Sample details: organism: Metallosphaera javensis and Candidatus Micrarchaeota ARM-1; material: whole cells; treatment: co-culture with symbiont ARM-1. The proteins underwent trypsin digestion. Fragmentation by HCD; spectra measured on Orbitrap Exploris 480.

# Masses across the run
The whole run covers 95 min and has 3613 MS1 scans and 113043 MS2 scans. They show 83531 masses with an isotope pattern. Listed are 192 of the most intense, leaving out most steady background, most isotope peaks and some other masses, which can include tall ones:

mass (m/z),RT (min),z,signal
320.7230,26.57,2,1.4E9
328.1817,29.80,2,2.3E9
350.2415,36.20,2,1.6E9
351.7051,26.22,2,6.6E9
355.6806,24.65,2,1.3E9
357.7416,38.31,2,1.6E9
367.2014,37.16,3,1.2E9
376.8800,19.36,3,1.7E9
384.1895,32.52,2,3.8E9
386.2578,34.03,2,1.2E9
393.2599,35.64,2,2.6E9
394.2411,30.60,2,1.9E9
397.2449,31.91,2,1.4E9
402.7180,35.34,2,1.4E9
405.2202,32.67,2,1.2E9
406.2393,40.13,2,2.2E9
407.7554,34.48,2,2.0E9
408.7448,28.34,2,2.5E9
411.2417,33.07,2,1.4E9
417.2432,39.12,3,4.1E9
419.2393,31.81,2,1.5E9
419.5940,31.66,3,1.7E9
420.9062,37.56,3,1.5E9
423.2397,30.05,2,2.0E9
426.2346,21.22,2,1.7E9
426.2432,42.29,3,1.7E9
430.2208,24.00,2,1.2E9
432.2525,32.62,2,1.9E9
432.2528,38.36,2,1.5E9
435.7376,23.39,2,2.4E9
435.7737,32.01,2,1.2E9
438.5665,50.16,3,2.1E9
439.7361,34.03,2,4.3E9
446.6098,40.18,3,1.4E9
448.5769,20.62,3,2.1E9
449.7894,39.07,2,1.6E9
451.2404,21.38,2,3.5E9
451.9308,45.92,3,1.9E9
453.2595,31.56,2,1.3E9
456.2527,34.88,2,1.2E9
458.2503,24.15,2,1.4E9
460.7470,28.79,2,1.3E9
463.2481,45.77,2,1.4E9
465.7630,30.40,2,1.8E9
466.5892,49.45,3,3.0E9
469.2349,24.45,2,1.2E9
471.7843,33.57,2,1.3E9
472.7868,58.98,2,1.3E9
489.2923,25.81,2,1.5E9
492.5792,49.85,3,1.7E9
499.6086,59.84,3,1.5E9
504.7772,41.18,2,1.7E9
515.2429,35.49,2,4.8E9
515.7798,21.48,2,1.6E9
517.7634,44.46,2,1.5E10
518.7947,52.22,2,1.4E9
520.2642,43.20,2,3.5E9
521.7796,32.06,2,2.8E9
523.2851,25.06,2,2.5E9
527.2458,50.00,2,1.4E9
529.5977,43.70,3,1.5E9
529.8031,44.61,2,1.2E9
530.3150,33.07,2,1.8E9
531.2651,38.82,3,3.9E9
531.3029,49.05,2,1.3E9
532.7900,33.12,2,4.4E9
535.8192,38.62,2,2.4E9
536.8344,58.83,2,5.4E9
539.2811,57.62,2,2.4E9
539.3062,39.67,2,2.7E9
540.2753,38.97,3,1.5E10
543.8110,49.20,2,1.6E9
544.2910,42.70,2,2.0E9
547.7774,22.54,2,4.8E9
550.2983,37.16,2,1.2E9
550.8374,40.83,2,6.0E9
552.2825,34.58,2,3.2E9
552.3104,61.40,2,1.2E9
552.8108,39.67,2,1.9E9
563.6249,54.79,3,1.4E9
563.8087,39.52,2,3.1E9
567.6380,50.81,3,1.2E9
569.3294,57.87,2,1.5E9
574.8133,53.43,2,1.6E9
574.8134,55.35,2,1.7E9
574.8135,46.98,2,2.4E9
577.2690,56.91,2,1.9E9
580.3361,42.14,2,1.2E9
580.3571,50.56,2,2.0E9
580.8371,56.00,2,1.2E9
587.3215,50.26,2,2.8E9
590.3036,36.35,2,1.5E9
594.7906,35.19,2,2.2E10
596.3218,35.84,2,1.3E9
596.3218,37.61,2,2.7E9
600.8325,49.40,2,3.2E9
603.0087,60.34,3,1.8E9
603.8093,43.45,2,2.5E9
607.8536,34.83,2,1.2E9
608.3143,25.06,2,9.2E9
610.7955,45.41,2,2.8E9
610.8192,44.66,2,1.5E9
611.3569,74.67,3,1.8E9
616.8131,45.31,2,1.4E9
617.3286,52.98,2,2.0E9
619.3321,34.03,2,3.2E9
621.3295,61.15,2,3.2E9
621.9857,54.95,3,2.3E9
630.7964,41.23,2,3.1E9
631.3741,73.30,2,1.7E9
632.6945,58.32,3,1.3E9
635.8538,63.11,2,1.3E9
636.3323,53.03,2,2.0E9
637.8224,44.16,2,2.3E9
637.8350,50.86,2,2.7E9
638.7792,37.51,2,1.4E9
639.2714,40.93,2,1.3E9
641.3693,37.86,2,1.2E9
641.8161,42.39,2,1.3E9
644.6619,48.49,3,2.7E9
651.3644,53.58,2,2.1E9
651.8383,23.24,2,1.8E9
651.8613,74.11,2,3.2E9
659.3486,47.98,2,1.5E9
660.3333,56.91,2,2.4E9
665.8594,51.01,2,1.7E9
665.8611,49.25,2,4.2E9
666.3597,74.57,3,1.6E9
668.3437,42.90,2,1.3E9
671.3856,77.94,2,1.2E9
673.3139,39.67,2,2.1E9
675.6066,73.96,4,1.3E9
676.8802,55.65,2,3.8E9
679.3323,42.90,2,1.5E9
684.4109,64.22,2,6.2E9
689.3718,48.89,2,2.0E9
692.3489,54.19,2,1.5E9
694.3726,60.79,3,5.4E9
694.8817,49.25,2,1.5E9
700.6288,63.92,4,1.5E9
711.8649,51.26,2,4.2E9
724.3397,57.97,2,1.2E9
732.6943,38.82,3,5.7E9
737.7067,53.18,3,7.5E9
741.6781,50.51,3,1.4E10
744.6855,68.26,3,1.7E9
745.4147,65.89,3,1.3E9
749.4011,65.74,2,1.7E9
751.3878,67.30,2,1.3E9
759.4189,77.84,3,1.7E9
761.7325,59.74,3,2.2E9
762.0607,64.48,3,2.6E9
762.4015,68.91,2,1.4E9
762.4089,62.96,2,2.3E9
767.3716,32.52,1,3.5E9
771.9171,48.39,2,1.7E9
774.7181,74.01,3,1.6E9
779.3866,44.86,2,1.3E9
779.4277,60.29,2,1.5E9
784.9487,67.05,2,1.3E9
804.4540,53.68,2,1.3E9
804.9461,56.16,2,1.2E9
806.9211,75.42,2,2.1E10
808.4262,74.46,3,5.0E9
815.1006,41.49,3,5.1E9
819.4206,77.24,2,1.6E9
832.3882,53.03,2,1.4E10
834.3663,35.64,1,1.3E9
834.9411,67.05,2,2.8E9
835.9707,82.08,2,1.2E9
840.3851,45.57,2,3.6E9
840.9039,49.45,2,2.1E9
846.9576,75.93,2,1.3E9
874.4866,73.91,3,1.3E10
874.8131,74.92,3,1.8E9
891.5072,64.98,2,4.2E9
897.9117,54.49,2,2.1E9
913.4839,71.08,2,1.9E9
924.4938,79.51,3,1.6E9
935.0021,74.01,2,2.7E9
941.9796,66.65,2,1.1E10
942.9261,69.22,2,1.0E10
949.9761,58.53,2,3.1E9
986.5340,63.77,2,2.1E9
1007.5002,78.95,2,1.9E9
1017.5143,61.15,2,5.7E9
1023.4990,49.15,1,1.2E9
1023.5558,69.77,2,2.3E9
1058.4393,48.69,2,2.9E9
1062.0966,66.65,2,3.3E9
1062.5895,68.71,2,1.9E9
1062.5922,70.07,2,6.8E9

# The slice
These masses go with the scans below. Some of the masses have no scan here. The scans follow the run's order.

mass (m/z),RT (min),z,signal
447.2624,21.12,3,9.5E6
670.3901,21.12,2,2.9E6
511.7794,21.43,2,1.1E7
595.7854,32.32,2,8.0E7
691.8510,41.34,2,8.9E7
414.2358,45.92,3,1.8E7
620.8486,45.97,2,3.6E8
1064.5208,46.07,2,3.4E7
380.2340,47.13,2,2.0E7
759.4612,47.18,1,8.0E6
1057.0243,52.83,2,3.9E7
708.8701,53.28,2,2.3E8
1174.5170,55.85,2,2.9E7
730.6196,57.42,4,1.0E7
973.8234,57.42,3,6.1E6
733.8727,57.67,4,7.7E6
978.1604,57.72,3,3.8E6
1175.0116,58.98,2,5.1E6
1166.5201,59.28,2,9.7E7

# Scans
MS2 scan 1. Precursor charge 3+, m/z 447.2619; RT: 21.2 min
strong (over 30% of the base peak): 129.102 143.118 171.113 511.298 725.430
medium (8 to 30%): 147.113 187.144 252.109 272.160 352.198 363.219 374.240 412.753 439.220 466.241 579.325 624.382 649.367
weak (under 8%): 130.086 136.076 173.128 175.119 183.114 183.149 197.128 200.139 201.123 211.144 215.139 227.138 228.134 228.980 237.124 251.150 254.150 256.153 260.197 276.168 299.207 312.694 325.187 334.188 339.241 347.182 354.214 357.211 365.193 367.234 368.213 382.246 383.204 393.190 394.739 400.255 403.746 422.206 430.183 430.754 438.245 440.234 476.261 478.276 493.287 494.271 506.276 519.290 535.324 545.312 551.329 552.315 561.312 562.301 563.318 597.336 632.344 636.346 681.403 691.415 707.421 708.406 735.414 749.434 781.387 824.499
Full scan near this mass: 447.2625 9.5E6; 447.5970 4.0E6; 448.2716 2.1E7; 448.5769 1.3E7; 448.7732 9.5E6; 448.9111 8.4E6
Interpreted peaks:
y1: 175.12
y2: 276.17
y4: 552.32
y5: 649.37
y5^2+: 325.19
b3: 299.21
b4: 400.26
b5: 563.32
b6: 691.42
b7^2+: 394.74
y3-17: 422.21
y5-17: 632.34
b4-18: 382.25
b5-18: 545.31
a5: 535.32
imm(Y): 136.08
Leading candidate: GKITYKPLYTR
Reliability: fairly confident, 90%

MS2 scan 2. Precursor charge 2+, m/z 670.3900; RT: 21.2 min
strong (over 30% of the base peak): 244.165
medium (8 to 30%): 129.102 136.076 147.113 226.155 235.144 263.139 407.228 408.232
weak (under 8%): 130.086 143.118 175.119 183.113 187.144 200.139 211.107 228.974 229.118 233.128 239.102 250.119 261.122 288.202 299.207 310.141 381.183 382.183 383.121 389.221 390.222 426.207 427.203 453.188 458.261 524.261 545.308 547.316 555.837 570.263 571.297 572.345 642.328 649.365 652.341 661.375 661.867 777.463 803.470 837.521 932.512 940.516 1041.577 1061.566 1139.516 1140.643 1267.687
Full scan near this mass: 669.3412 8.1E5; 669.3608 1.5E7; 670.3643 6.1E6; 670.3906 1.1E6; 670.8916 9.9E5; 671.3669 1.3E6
The same neutral mass as scan 1, at another charge and at about the same time. The peaks in common include that scan's b3, y1 and y5.
Interpreted peaks:
y1: 175.12
y5: 649.37
y6: 777.46
y7: 940.52
y8: 1041.58
b3: 299.21
b5-18: 545.31
parent-18^2+: 661.38
parent-17^2+: 661.87
imm(Y): 136.08
Leading candidate: GKITYKPLYTR
Reliability: fairly confident, 85%

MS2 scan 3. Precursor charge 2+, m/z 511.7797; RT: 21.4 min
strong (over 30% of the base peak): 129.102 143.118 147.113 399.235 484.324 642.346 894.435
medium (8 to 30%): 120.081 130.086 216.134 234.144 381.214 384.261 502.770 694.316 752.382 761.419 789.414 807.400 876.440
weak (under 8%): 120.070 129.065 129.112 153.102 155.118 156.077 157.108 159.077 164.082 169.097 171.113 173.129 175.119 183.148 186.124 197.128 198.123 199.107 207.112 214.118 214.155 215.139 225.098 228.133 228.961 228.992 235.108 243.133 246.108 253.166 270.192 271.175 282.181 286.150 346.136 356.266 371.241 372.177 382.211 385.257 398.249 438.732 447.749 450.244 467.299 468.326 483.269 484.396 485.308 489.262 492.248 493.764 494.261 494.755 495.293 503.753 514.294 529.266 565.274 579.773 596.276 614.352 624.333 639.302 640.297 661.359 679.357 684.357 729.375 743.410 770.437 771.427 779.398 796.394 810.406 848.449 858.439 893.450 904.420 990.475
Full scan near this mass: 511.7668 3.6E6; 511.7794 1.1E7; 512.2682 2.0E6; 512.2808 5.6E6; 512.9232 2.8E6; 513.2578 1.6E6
Interpreted peaks:
y1: 147.11
y2: 234.14
y3: 381.21
y5: 639.30
y6: 752.38
y7^2+: 447.75
y8^2+: 483.27
b2: 129.07
b3: 271.18
b4: 384.26
b6: 642.35
b7: 789.41
b8: 876.44
b8^2+: 438.73
y1-18: 129.10
y1-17: 130.09
y2-18: 216.13
y4-18: 492.25
b3-18: 253.17
b5-18: 495.29
b6-18: 624.33
b8-18: 858.44
a4: 356.27
a6: 614.35
a7: 761.42
a8: 848.45
parent-18^2+: 502.77
internal LEE: 372.18
imm(F): 120.08
Leading candidate: GAK(me)LEEFSK
Reliability: fairly confident, 90%

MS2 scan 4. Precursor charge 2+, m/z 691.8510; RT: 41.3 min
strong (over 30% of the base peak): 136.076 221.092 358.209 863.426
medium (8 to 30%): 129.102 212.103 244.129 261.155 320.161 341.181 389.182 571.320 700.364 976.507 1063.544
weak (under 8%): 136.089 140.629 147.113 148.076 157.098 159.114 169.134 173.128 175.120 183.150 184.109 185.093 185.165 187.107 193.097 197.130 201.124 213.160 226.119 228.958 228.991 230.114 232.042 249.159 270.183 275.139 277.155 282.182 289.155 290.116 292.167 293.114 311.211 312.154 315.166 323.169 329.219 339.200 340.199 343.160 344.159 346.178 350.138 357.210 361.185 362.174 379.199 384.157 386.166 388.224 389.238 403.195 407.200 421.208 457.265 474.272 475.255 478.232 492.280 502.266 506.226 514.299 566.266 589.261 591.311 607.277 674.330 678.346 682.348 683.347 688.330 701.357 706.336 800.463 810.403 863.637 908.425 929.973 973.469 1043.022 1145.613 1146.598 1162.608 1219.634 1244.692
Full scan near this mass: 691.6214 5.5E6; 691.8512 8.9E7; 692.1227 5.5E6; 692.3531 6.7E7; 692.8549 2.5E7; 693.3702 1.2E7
Interpreted peaks:
y1: 147.11
y2: 261.16
y3: 358.21
y5: 514.30
y6: 571.32
y7: 700.36
y8: 863.43
y9: 976.51
y10: 1063.54
y11: 1162.61
y12: 1219.63
b2: 221.09
b3: 320.16
b6: 683.35
y1-18: 129.10
y2-17: 244.13
y3-18: 340.20
y3-17: 341.18
y7-18: 682.35
b4-18: 389.18
b5-18: 502.27
b9-18: 908.43
a2: 193.10
a3: 292.17
internal GV: 157.10
internal VS-28: 159.11
internal VP-28: 169.13
internal SI-28: 173.13
internal PN-28: 184.11
internal VS: 187.11
internal VP: 197.13
internal SI: 201.12
internal PN: 212.10
internal IY-28: 249.16
internal IY: 277.16
internal YE: 293.11
internal EGGV: 343.16
internal YEG: 350.14
imm(Y): 136.08
Leading candidate: YGVSIYEGGVPNK
Reliability: confident, 99%

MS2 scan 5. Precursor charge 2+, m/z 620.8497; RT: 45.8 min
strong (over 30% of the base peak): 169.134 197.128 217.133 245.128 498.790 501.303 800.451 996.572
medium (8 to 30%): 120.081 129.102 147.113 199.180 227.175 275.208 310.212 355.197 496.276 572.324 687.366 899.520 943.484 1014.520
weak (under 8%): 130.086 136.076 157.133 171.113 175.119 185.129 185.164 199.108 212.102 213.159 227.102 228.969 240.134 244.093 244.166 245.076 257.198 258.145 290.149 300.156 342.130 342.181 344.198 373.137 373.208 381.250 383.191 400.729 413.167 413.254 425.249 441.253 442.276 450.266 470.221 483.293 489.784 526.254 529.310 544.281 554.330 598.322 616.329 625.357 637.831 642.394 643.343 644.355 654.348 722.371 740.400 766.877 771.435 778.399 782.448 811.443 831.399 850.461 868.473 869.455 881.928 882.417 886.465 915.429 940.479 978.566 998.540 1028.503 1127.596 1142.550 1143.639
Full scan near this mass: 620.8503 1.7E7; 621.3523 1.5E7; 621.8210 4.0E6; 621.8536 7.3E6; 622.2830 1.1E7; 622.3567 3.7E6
Interpreted peaks:
y1: 147.11
y2: 275.21
y4: 501.30
y5: 616.33
y6: 687.37
y7: 800.45
y7^2+: 400.73
y8: 899.52
y8^2+: 450.27
y9: 996.57
y9^2+: 498.79
y10: 1143.64
y10^2+: 572.32
b2: 245.13
b3: 342.18
b4: 441.25
b5: 554.33
b7: 740.40
y1-18: 129.10
y1-17: 130.09
y2-18: 257.20
y4-18: 483.29
y5-18: 598.32
y5-17^2+: 300.16
y9-18: 978.57
y9-18^2+: 489.78
a2: 217.13
a4: 413.25
internal IA-28: 157.13
internal PV-28: 169.13
internal IA: 185.13
internal VI-28: 185.16
internal PV: 197.13
internal PE-28: 199.11
internal VI: 213.16
internal PE: 227.10
internal EK-18: 240.13
internal EK: 258.15
internal PVI: 310.21
internal DPE: 342.13
internal FPV: 344.20
internal PEK: 355.20
internal PVIA: 381.25
internal ADPE: 413.17
internal DPEK: 470.22
internal PVIAD: 496.28
imm(F): 120.08
Leading candidate: PFPVIADPEKK
Reliability: confident, 99%

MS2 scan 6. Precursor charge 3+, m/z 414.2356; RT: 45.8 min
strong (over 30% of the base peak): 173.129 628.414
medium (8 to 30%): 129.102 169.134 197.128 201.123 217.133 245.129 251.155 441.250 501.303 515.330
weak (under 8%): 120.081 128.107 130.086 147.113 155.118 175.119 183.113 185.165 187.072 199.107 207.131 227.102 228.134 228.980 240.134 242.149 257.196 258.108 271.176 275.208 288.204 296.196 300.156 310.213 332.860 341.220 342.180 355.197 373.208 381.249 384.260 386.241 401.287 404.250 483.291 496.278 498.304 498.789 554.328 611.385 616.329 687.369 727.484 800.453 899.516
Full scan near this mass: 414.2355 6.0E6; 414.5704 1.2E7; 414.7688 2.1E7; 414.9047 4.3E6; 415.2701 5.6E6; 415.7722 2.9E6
The same neutral mass as scan 5, in a different charge state and at about the same time. Shared peaks include scan 5's y1, y2, y4, y5, y6, y7, y8 and y9^2+.
Interpreted peaks:
y1: 147.11
y2: 275.21
y3: 404.25
y4: 501.30
y4^2+: 251.16
y5: 616.33
y6: 687.37
y7: 800.45
y8: 899.52
y9^2+: 498.79
y9^3+: 332.86
b2: 245.13
b3: 342.18
b4: 441.25
b5: 554.33
y1-18: 129.10
y1-17: 130.09
y2-18: 257.20
y3-18: 386.24
y4-18: 483.29
y4-18^2+: 242.15
y5-17^2+: 300.16
a2: 217.13
internal PVI: 310.21
internal PEK: 355.20
internal PVIA: 381.25
internal PVIAD: 496.28
imm(F): 120.08
Leading candidate: PFPVIADPEKK
Reliability: confident, 99%

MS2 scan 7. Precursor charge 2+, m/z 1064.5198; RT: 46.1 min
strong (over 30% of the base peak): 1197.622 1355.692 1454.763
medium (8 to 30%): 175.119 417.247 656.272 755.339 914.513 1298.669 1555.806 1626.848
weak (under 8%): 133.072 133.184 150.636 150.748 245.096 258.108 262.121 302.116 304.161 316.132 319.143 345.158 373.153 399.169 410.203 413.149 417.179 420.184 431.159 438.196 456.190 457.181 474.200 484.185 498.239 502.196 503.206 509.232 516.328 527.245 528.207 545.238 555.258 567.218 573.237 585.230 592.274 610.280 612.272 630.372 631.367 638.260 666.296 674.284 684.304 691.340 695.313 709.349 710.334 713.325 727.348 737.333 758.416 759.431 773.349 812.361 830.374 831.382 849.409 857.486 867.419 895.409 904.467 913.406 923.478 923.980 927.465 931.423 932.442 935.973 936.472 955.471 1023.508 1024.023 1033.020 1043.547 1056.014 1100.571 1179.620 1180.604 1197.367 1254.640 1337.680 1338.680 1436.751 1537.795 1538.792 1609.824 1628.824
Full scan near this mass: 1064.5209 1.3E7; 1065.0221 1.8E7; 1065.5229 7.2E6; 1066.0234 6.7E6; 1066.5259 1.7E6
Interpreted peaks:
y1: 175.12
y2: 304.16
y3: 417.25
y6: 758.42
y7: 857.49
y8: 914.51
y9: 1043.55
y10: 1100.57
y11: 1197.62
y12: 1298.67
y13: 1355.69
y14: 1454.76
y15: 1555.81
y16: 1626.85
y18^2+: 935.97
b3: 258.11
b5: 502.20
b6: 573.24
b7: 674.28
b8: 773.35
b9: 830.37
b10: 931.42
y11-18: 1179.62
y11-17: 1180.60
y13-18: 1337.68
y13-17: 1338.68
y14-18: 1436.75
y15-18: 1537.80
y15-17: 1538.79
y16-17: 1609.82
y18-17^2+: 927.47
y19-18^2+: 955.47
b5-64: 438.20
b5-18: 484.19
b6-64: 509.23
b7-64: 610.28
b7-18: 656.27
b8-64: 709.35
b8-18: 755.34
b9-18: 812.36
b10-64: 867.42
b10-18: 913.41
a5: 474.20
a6: 545.24
parent-17^2+: 1056.01
internal PM(ox): 245.10
internal GPM(ox): 302.12
internal PM(ox)A: 316.13
internal GPM(ox)A: 373.15
internal PM(ox)AT: 417.18
internal EGPM(ox): 431.16
b9 iso1: 831.38
y18^2+ iso1: 936.47
Leading candidate: AEGPM(ox)ATVGTPGEGVQNVIER
Reliability: confident, 99%

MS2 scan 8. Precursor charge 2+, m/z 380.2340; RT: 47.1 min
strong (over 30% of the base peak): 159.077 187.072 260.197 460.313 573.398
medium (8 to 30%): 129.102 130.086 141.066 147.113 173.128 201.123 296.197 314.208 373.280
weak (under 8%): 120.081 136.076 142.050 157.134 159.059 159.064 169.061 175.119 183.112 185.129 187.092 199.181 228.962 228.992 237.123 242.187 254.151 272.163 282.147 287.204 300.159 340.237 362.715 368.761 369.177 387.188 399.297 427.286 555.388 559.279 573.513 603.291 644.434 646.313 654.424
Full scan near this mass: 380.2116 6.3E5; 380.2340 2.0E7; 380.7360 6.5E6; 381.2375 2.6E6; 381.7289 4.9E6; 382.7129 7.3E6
Interpreted peaks:
y1: 147.11
y2: 260.20
y3: 373.28
y4: 460.31
y5: 573.40
y5^2+: 287.20
y6: 644.43
b2: 187.07
b3: 300.16
b4: 387.19
y1-18: 129.10
y1-17: 130.09
y2-18: 242.19
y5-18: 555.39
y6-17^2+: 314.21
b2-18: 169.06
b3-18: 282.15
b4-18: 369.18
a2: 159.08
a3: 272.16
internal AL-28: 157.13
internal LS-28: 173.13
internal LS-18: 183.11
internal AL: 185.13
internal LS: 201.12
Leading candidate: DALSILK
Reliability: fairly confident, 95%

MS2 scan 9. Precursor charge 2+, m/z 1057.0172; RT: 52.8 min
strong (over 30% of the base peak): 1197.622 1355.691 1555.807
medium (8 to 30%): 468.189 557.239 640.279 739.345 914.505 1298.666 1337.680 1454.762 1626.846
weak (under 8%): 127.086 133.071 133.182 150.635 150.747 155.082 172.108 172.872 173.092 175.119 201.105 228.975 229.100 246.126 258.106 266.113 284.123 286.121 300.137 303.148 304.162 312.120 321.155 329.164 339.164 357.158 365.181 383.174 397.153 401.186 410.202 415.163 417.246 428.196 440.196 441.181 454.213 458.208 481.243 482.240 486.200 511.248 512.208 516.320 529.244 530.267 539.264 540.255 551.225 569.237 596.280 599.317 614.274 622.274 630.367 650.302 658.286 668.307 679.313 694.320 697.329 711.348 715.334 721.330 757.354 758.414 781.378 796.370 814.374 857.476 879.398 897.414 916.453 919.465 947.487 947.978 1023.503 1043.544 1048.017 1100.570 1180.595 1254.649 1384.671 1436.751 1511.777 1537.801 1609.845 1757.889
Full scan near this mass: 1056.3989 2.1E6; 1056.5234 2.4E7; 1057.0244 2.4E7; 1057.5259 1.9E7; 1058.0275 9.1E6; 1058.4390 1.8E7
Interpreted peaks:
y1: 175.12
y2: 304.16
y3: 417.25
y4: 516.32
y6: 758.41
y7: 857.48
y8: 914.51
y9: 1043.54
y10: 1100.57
y11: 1197.62
y11^2+: 599.32
y12: 1298.67
y13: 1355.69
y14: 1454.76
y15: 1555.81
y16: 1626.85
y17: 1757.89
b3: 258.11
b5: 486.20
b6: 557.24
b7: 658.29
b8: 757.35
b9: 814.37
y11-17: 1180.60
y13-18: 1337.68
y14-18: 1436.75
y15-18: 1537.80
y18-17^2+: 919.47
y19-18^2+: 947.49
y19-17^2+: 947.98
b5-18: 468.19
b7-18: 640.28
b8-18: 739.35
b9-18: 796.37
b10-18: 897.41
a2: 173.09
a5: 458.21
a6: 529.24
parent-17^2+: 1048.02
internal GP-28: 127.09
internal GP: 155.08
internal PM-28: 201.11
internal PM: 229.10
internal EGP-18: 266.11
internal EGP: 284.12
internal GPM: 286.12
internal PMA: 300.14
internal GPMA: 357.16
internal PMAT: 401.19
internal EGPM: 415.16
Leading candidate: AEGPMATVGTPGEGVQNVIER as its M+1 isotope
Reliability: fairly confident, 90%

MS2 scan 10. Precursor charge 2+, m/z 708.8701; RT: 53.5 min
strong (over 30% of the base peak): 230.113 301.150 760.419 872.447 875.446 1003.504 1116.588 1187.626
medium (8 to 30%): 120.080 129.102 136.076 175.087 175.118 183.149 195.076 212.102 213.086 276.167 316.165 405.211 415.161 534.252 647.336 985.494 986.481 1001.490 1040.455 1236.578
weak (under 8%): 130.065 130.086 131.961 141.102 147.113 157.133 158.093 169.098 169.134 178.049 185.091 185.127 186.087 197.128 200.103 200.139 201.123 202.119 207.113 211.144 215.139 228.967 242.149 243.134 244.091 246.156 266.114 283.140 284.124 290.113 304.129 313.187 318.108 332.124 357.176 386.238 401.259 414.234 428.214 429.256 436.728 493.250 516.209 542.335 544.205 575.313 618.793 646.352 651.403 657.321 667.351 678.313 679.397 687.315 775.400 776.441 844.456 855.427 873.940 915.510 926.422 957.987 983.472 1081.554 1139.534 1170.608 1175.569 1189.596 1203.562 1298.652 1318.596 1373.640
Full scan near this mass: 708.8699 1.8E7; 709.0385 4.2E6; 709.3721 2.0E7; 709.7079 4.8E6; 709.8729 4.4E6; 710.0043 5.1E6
Interpreted peaks:
y1: 175.12
y2: 276.17
y3: 405.21
y4: 534.25
y5: 647.34
y6: 760.42
y7: 875.45
y8: 1003.50
y9: 1116.59
y10: 1187.63
b2: 230.11
b3: 301.15
b4: 414.23
b6: 657.32
y1-17: 158.09
y8-18: 985.49
y8-17: 986.48
y8-18^2+: 493.25
y10-17: 1170.61
y11-17: 1298.65
b2-18: 212.10
b2-17: 213.09
b3-18: 283.14
b3-17: 284.12
a2: 202.12
a4: 386.24
internal AI-28: 157.13
internal AI: 185.13
internal QA: 200.10
internal LE-28: 215.14
internal IQ: 242.15
internal LE: 243.13
internal QD: 244.09
internal QAI: 313.19
internal IQD: 357.18
internal AIQD: 428.21
Leading candidate: TQAIQDILEETR
Reliability: confident, 99%

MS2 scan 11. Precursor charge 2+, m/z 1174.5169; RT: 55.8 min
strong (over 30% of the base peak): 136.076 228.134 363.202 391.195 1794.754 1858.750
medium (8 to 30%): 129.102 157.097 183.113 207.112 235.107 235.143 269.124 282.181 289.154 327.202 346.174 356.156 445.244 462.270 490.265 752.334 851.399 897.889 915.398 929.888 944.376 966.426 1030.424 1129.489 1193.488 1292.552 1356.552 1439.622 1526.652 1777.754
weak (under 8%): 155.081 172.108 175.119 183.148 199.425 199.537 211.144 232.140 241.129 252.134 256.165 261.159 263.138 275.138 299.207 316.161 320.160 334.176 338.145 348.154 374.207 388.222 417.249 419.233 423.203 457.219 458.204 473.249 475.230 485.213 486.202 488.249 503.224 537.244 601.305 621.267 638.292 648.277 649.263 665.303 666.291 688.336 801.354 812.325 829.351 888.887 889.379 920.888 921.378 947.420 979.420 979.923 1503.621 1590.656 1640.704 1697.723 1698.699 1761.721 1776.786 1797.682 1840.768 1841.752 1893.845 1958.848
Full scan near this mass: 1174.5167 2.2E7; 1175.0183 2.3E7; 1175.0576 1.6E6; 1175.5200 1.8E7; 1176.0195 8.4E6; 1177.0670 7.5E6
Interpreted peaks:
y1: 175.12
y3: 423.20
y4: 537.24
y6: 665.30
y7: 752.33
y8: 915.40
y9: 1030.42
y10: 1193.49
y11: 1356.55
y12: 1503.62
y13: 1590.66
y15: 1761.72
y16^2+: 929.89
y17^2+: 979.42
b2: 157.10
b3: 228.13
b4: 391.20
b5: 490.27
y4-64: 473.25
y6-64: 601.31
y6-17: 648.28
y7-64: 688.34
y8-64: 851.40
y9-64: 966.43
y10-64: 1129.49
y11-64: 1292.55
y12-64: 1439.62
y13-64: 1526.65
y14-64: 1640.70
y15-64: 1697.72
y16-18: 1840.77
y16-17: 1841.75
y16-64^2+: 897.89
y16-18^2+: 920.89
y16-17^2+: 921.38
y17-64: 1893.85
y17-64^2+: 947.42
b17-17: 1794.75
a2: 129.10
a4: 363.20
a5: 462.27
internal PG: 155.08
internal AY-28: 207.11
internal AY: 235.11
internal YV-28: 235.14
internal YV: 263.14
internal PGN: 269.12
internal VAY: 334.18
internal PGNS: 356.16
internal PGNSF: 503.22
internal PGNSFY: 666.29
imm(Y): 136.08
y17^2+ iso1: 979.92
Leading candidate: GVAYVPGNSFYYDYSGANTM(ox)R
Reliability: confident, 99%

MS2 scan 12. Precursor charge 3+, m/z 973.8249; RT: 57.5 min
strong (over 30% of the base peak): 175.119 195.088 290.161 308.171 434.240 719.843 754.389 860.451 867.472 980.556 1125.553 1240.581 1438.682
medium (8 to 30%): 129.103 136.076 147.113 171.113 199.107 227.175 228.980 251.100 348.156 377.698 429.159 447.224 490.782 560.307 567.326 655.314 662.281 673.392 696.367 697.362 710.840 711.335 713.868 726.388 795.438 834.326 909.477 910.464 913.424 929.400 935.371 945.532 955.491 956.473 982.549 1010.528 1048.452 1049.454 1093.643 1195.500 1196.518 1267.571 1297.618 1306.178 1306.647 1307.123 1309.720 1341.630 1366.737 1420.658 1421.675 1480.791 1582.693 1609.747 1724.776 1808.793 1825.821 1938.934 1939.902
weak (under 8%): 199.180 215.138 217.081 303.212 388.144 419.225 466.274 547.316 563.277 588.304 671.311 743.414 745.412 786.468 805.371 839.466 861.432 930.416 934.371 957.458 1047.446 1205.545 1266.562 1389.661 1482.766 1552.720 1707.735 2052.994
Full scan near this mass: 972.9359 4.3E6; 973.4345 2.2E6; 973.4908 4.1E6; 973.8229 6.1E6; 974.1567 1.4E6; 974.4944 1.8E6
Interpreted peaks:
y1: 175.12
y2: 303.21
y3: 466.27
y4: 567.33
y5: 696.37
y6: 795.44
y7: 909.48
y8: 1010.53
y9: 1125.55
y9^2+: 563.28
y10: 1240.58
y11: 1341.63
y11^2+: 671.31
y12: 1438.68
y12^2+: 719.84
y13: 1552.72
y14: 1609.75
y14^2+: 805.37
y15: 1724.78
y16: 1825.82
y16^2+: 913.42
b2: 195.09
b3: 308.17
b6: 655.31
b7: 754.39
b7^2+: 377.70
b8: 867.47
b8^2+: 434.24
b9: 980.56
b9^2+: 490.78
b10: 1093.64
b12: 1309.72
b13: 1366.74
b14: 1480.79
y12-18: 1420.66
y12-18^2+: 710.84
y12-17^2+: 711.34
y15-17: 1707.74
y16-17: 1808.79
b3-18: 290.16
internal GI: 171.11
internal PT: 199.11
internal IL-28: 199.18
internal LT: 215.14
internal TD: 217.08
internal IL: 227.18
internal PSY: 348.16
internal TDGN: 388.14
internal PTDD: 429.16
internal PSYV: 447.22
internal PSYVI: 560.31
internal PSYVIL: 673.39
imm(Y): 136.08
Leading candidate: HGIPSYVILLTDGNPTDDTNVETYKR as its M+1 isotope
Reliability: confident, 99%

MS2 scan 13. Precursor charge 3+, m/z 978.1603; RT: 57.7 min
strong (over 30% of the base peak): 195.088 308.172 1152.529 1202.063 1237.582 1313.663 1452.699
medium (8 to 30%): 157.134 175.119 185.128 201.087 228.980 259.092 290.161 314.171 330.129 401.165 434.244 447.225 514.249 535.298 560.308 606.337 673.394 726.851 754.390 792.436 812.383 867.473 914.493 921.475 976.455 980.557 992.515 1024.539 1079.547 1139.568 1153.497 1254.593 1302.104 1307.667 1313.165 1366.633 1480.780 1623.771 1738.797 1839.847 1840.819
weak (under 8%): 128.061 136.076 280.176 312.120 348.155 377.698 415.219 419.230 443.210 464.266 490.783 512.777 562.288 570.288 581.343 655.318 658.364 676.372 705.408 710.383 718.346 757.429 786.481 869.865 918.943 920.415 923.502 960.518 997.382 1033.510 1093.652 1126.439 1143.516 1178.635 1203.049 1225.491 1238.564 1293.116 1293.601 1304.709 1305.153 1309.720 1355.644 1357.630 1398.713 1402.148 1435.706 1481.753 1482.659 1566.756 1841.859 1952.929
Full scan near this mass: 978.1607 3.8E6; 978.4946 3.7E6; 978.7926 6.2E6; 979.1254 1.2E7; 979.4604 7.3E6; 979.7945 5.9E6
Interpreted peaks:
y1: 175.12
y4: 581.34
y5: 710.38
y7: 923.50
y8: 1024.54
y8^2+: 512.78
y9: 1139.57
y9^2+: 570.29
y10: 1254.59
y11: 1355.64
y12: 1452.70
y12^2+: 726.85
y13: 1566.76
y14: 1623.77
y14^2+: 812.38
y15: 1738.80
y16: 1839.85
y16^2+: 920.42
y17: 1952.93
y18^2+: 1033.51
y23^2+: 1313.17
b2: 195.09
b3: 308.17
b6: 655.32
b7: 754.39
b7^2+: 377.70
b8: 867.47
b8^2+: 434.24
b9: 980.56
b9^2+: 490.78
b10: 1093.65
b12: 1309.72
b14: 1480.78
y6-17: 792.44
y10-17: 1237.58
y12-17^2+: 718.35
b3-18: 290.16
a3: 280.18
internal PSY: 348.16
internal PSYV: 447.23
internal PSYVI: 560.31
internal PSYVIL: 673.39
imm(Y): 136.08
y23^2+ iso1: 1313.66
Leading candidate: HGIPSYVILLTDGNPTDDTNVETYK(me)R
Reliability: fairly confident, 85%

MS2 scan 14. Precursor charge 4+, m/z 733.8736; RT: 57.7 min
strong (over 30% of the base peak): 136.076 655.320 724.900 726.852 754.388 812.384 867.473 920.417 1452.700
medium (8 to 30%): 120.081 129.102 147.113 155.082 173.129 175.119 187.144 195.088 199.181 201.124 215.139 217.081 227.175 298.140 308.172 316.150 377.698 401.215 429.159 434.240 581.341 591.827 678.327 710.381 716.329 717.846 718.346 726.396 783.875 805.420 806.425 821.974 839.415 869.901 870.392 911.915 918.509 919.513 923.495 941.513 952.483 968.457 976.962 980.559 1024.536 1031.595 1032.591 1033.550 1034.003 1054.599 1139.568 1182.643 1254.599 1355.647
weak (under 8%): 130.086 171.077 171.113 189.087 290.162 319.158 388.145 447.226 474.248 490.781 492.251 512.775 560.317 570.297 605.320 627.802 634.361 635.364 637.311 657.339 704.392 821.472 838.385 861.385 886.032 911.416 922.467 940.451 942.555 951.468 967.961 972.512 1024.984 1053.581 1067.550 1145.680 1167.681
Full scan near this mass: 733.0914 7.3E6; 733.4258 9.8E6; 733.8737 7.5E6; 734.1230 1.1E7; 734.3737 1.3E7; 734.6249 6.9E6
Same neutral mass as scan 13, in a different charge state and at about the same time. The peaks in common include that scan's y8^2+, y9, y10, y11, y12, y12^2+, y14^2+ and y16^2+.
Interpreted peaks:
y1: 175.12
y4: 581.34
y5: 710.38
y7: 923.50
y8: 1024.54
y8^2+: 512.78
y9: 1139.57
y10: 1254.60
y10^2+: 627.80
y11: 1355.65
y11^2+: 678.33
y12: 1452.70
y12^2+: 726.85
y13^2+: 783.88
y14^2+: 812.38
y15^2+: 869.90
y16^2+: 920.42
y17^2+: 976.96
b2: 195.09
b3: 308.17
b5: 492.25
b6: 655.32
b7: 754.39
b7^2+: 377.70
b8: 867.47
b8^2+: 434.24
b9: 980.56
b9^2+: 490.78
y12-18^2+: 717.85
y12-17^2+: 718.35
y15-17^2+: 861.39
y16-18^2+: 911.42
y16-17^2+: 911.92
y17-18^2+: 967.96
y17-17^2+: 968.46
y18-17^2+: 1024.98
b3-18: 290.16
b5-18: 474.25
b6-18: 637.31
b6-18^2+: 319.16
a7: 726.40
internal GI: 171.11
internal LT-28: 187.14
internal TD-28: 189.09
internal IL-28: 199.18
internal LT: 215.14
internal TD: 217.08
internal IL: 227.18
internal TDGN: 388.15
internal PTDD: 429.16
internal PSYV: 447.23
imm(Y): 136.08
Leading candidate: HGIPSYVILLTDGNPTDDTNVETYK(me)R
Reliability: fairly confident, 85%

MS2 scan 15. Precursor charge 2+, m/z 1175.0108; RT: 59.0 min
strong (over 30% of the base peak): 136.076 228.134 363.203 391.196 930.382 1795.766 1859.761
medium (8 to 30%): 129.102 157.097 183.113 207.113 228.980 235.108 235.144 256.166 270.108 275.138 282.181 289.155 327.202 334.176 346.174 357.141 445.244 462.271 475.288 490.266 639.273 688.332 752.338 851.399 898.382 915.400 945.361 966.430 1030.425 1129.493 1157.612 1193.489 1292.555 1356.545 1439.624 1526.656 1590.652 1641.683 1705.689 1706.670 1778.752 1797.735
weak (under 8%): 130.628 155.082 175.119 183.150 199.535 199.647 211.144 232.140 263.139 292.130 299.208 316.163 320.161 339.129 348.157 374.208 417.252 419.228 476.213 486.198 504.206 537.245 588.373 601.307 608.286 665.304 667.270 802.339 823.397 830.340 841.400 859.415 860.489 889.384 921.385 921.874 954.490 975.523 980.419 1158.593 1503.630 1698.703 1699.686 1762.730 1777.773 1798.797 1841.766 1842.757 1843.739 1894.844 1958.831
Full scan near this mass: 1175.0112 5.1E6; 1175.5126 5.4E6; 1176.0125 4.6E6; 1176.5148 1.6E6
Against scan 11, this peptide measures about 0.99 Da heavier. Recurring here: that scan's y6, y7, y8, y9, y10, y11, y12 and y13. Shifted by that mass, divided by the ion's charge: that scan's y16^2+ to 930.38.
Interpreted peaks:
y1: 175.12
y4: 537.25
y5: 608.29
y6: 665.30
y7: 752.34
y8: 915.40
y9: 1030.43
y10: 1193.49
y11: 1356.55
y12: 1503.63
y13: 1590.65
y14: 1705.69
y16: 1859.76
y16^2+: 930.38
y17: 1958.83
b2: 157.10
b3: 228.13
b4: 391.20
b5: 490.27
y6-64: 601.31
y8-64: 851.40
y8-17: 898.38
y9-64: 966.43
y10-64: 1129.49
y11-64: 1292.56
y12-64: 1439.62
y13-64: 1526.66
y14-64: 1641.68
y15-64: 1698.70
y16-18^2+: 921.39
y16-17^2+: 921.87
b17-17: 1795.77
a2: 129.10
a4: 363.20
a5: 462.27
internal PG: 155.08
internal AY-28: 207.11
internal AY: 235.11
internal YV-28: 235.14
internal YV: 263.14
internal PGN(deam): 270.11
internal VAY: 334.18
internal PGN(deam)S: 357.14
internal PGN(deam)SF: 504.21
internal PGN(deam)SFY: 667.27
imm(Y): 136.08
Leading candidate: GVAYVPGN(deam)SFYYDYSGANTM(ox)R
Reliability: confident, 99%

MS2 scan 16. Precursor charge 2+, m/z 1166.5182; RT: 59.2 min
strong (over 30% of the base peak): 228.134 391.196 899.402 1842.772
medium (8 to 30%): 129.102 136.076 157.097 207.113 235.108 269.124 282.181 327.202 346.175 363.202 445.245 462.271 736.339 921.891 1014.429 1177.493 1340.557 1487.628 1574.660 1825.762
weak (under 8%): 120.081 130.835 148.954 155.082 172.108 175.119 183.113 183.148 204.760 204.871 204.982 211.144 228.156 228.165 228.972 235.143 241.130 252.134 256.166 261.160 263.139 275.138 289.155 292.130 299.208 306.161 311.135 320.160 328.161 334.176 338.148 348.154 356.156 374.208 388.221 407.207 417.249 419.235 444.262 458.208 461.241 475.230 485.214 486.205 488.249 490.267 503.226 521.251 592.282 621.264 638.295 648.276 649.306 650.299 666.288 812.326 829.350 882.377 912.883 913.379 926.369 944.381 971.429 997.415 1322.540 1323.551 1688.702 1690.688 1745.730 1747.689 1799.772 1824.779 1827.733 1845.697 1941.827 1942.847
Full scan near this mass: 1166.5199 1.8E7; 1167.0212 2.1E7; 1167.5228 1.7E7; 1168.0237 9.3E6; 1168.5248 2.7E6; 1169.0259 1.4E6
Compared with scan 11, the neutral mass is about 16.00 Da lighter. Recurring here: scan 11's b2, b3, b4, b5 and y1. Shifted by that mass: that scan's y3 to 407.21, y4 to 521.25, y6 to 649.31, y7 to 736.34, y8 to 899.40.
Interpreted peaks:
y1: 175.12
y2: 306.16
y3: 407.21
y4: 521.25
y5: 592.28
y6: 649.31
y7: 736.34
y8: 899.40
y9: 1014.43
y10: 1177.49
y11: 1340.56
y12: 1487.63
y13: 1574.66
y14: 1688.70
y15: 1745.73
y16: 1842.77
y16^2+: 921.89
y17: 1941.83
y17^2+: 971.43
b2: 157.10
b3: 228.13
b4: 391.20
b5: 490.27
y8-17: 882.38
y11-18: 1322.54
y16-18: 1824.78
y16-17: 1825.76
y16-18^2+: 912.88
y16-17^2+: 913.38
a2: 129.10
a4: 363.20
a5: 462.27
internal PG: 155.08
internal AY-28: 207.11
internal AY: 235.11
internal YV-28: 235.14
internal YV: 263.14
internal PGN: 269.12
internal VAY: 334.18
internal PGNS: 356.16
internal PGNSF: 503.23
internal PGNSFY: 666.29
imm(F): 120.08
imm(Y): 136.08
y11-18 iso1: 1323.55
Leading candidate: GVAYVPGNSFYYDYSGANTMR
Reliability: confident, 99%

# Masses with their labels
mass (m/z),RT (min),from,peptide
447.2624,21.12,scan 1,GKITYKPLYTR
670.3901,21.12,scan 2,GKITYKPLYTR
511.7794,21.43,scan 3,GAK(me)LEEFSK
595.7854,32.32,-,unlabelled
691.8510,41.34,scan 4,YGVSIYEGGVPNK
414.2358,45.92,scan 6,PFPVIADPEKK
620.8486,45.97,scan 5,PFPVIADPEKK
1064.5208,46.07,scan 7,AEGPM(ox)ATVGTPGEGVQNVIER
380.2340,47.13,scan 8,DALSILK
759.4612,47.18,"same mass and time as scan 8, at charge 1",DALSILK
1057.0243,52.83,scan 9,AEGPMATVGTPGEGVQNVIER as its M+1 isotope
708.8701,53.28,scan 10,TQAIQDILEETR
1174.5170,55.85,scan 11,GVAYVPGNSFYYDYSGANTM(ox)R
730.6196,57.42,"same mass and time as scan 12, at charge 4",HGIPSYVILLTDGNPTDDTNVETYKR as its M+1 isotope
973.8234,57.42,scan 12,HGIPSYVILLTDGNPTDDTNVETYKR as its M+1 isotope
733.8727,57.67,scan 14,HGIPSYVILLTDGNPTDDTNVETYK(me)R
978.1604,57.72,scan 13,HGIPSYVILLTDGNPTDDTNVETYK(me)R
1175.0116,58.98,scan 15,GVAYVPGN(deam)SFYYDYSGANTM(ox)R
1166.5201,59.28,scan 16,GVAYVPGNSFYYDYSGANTMR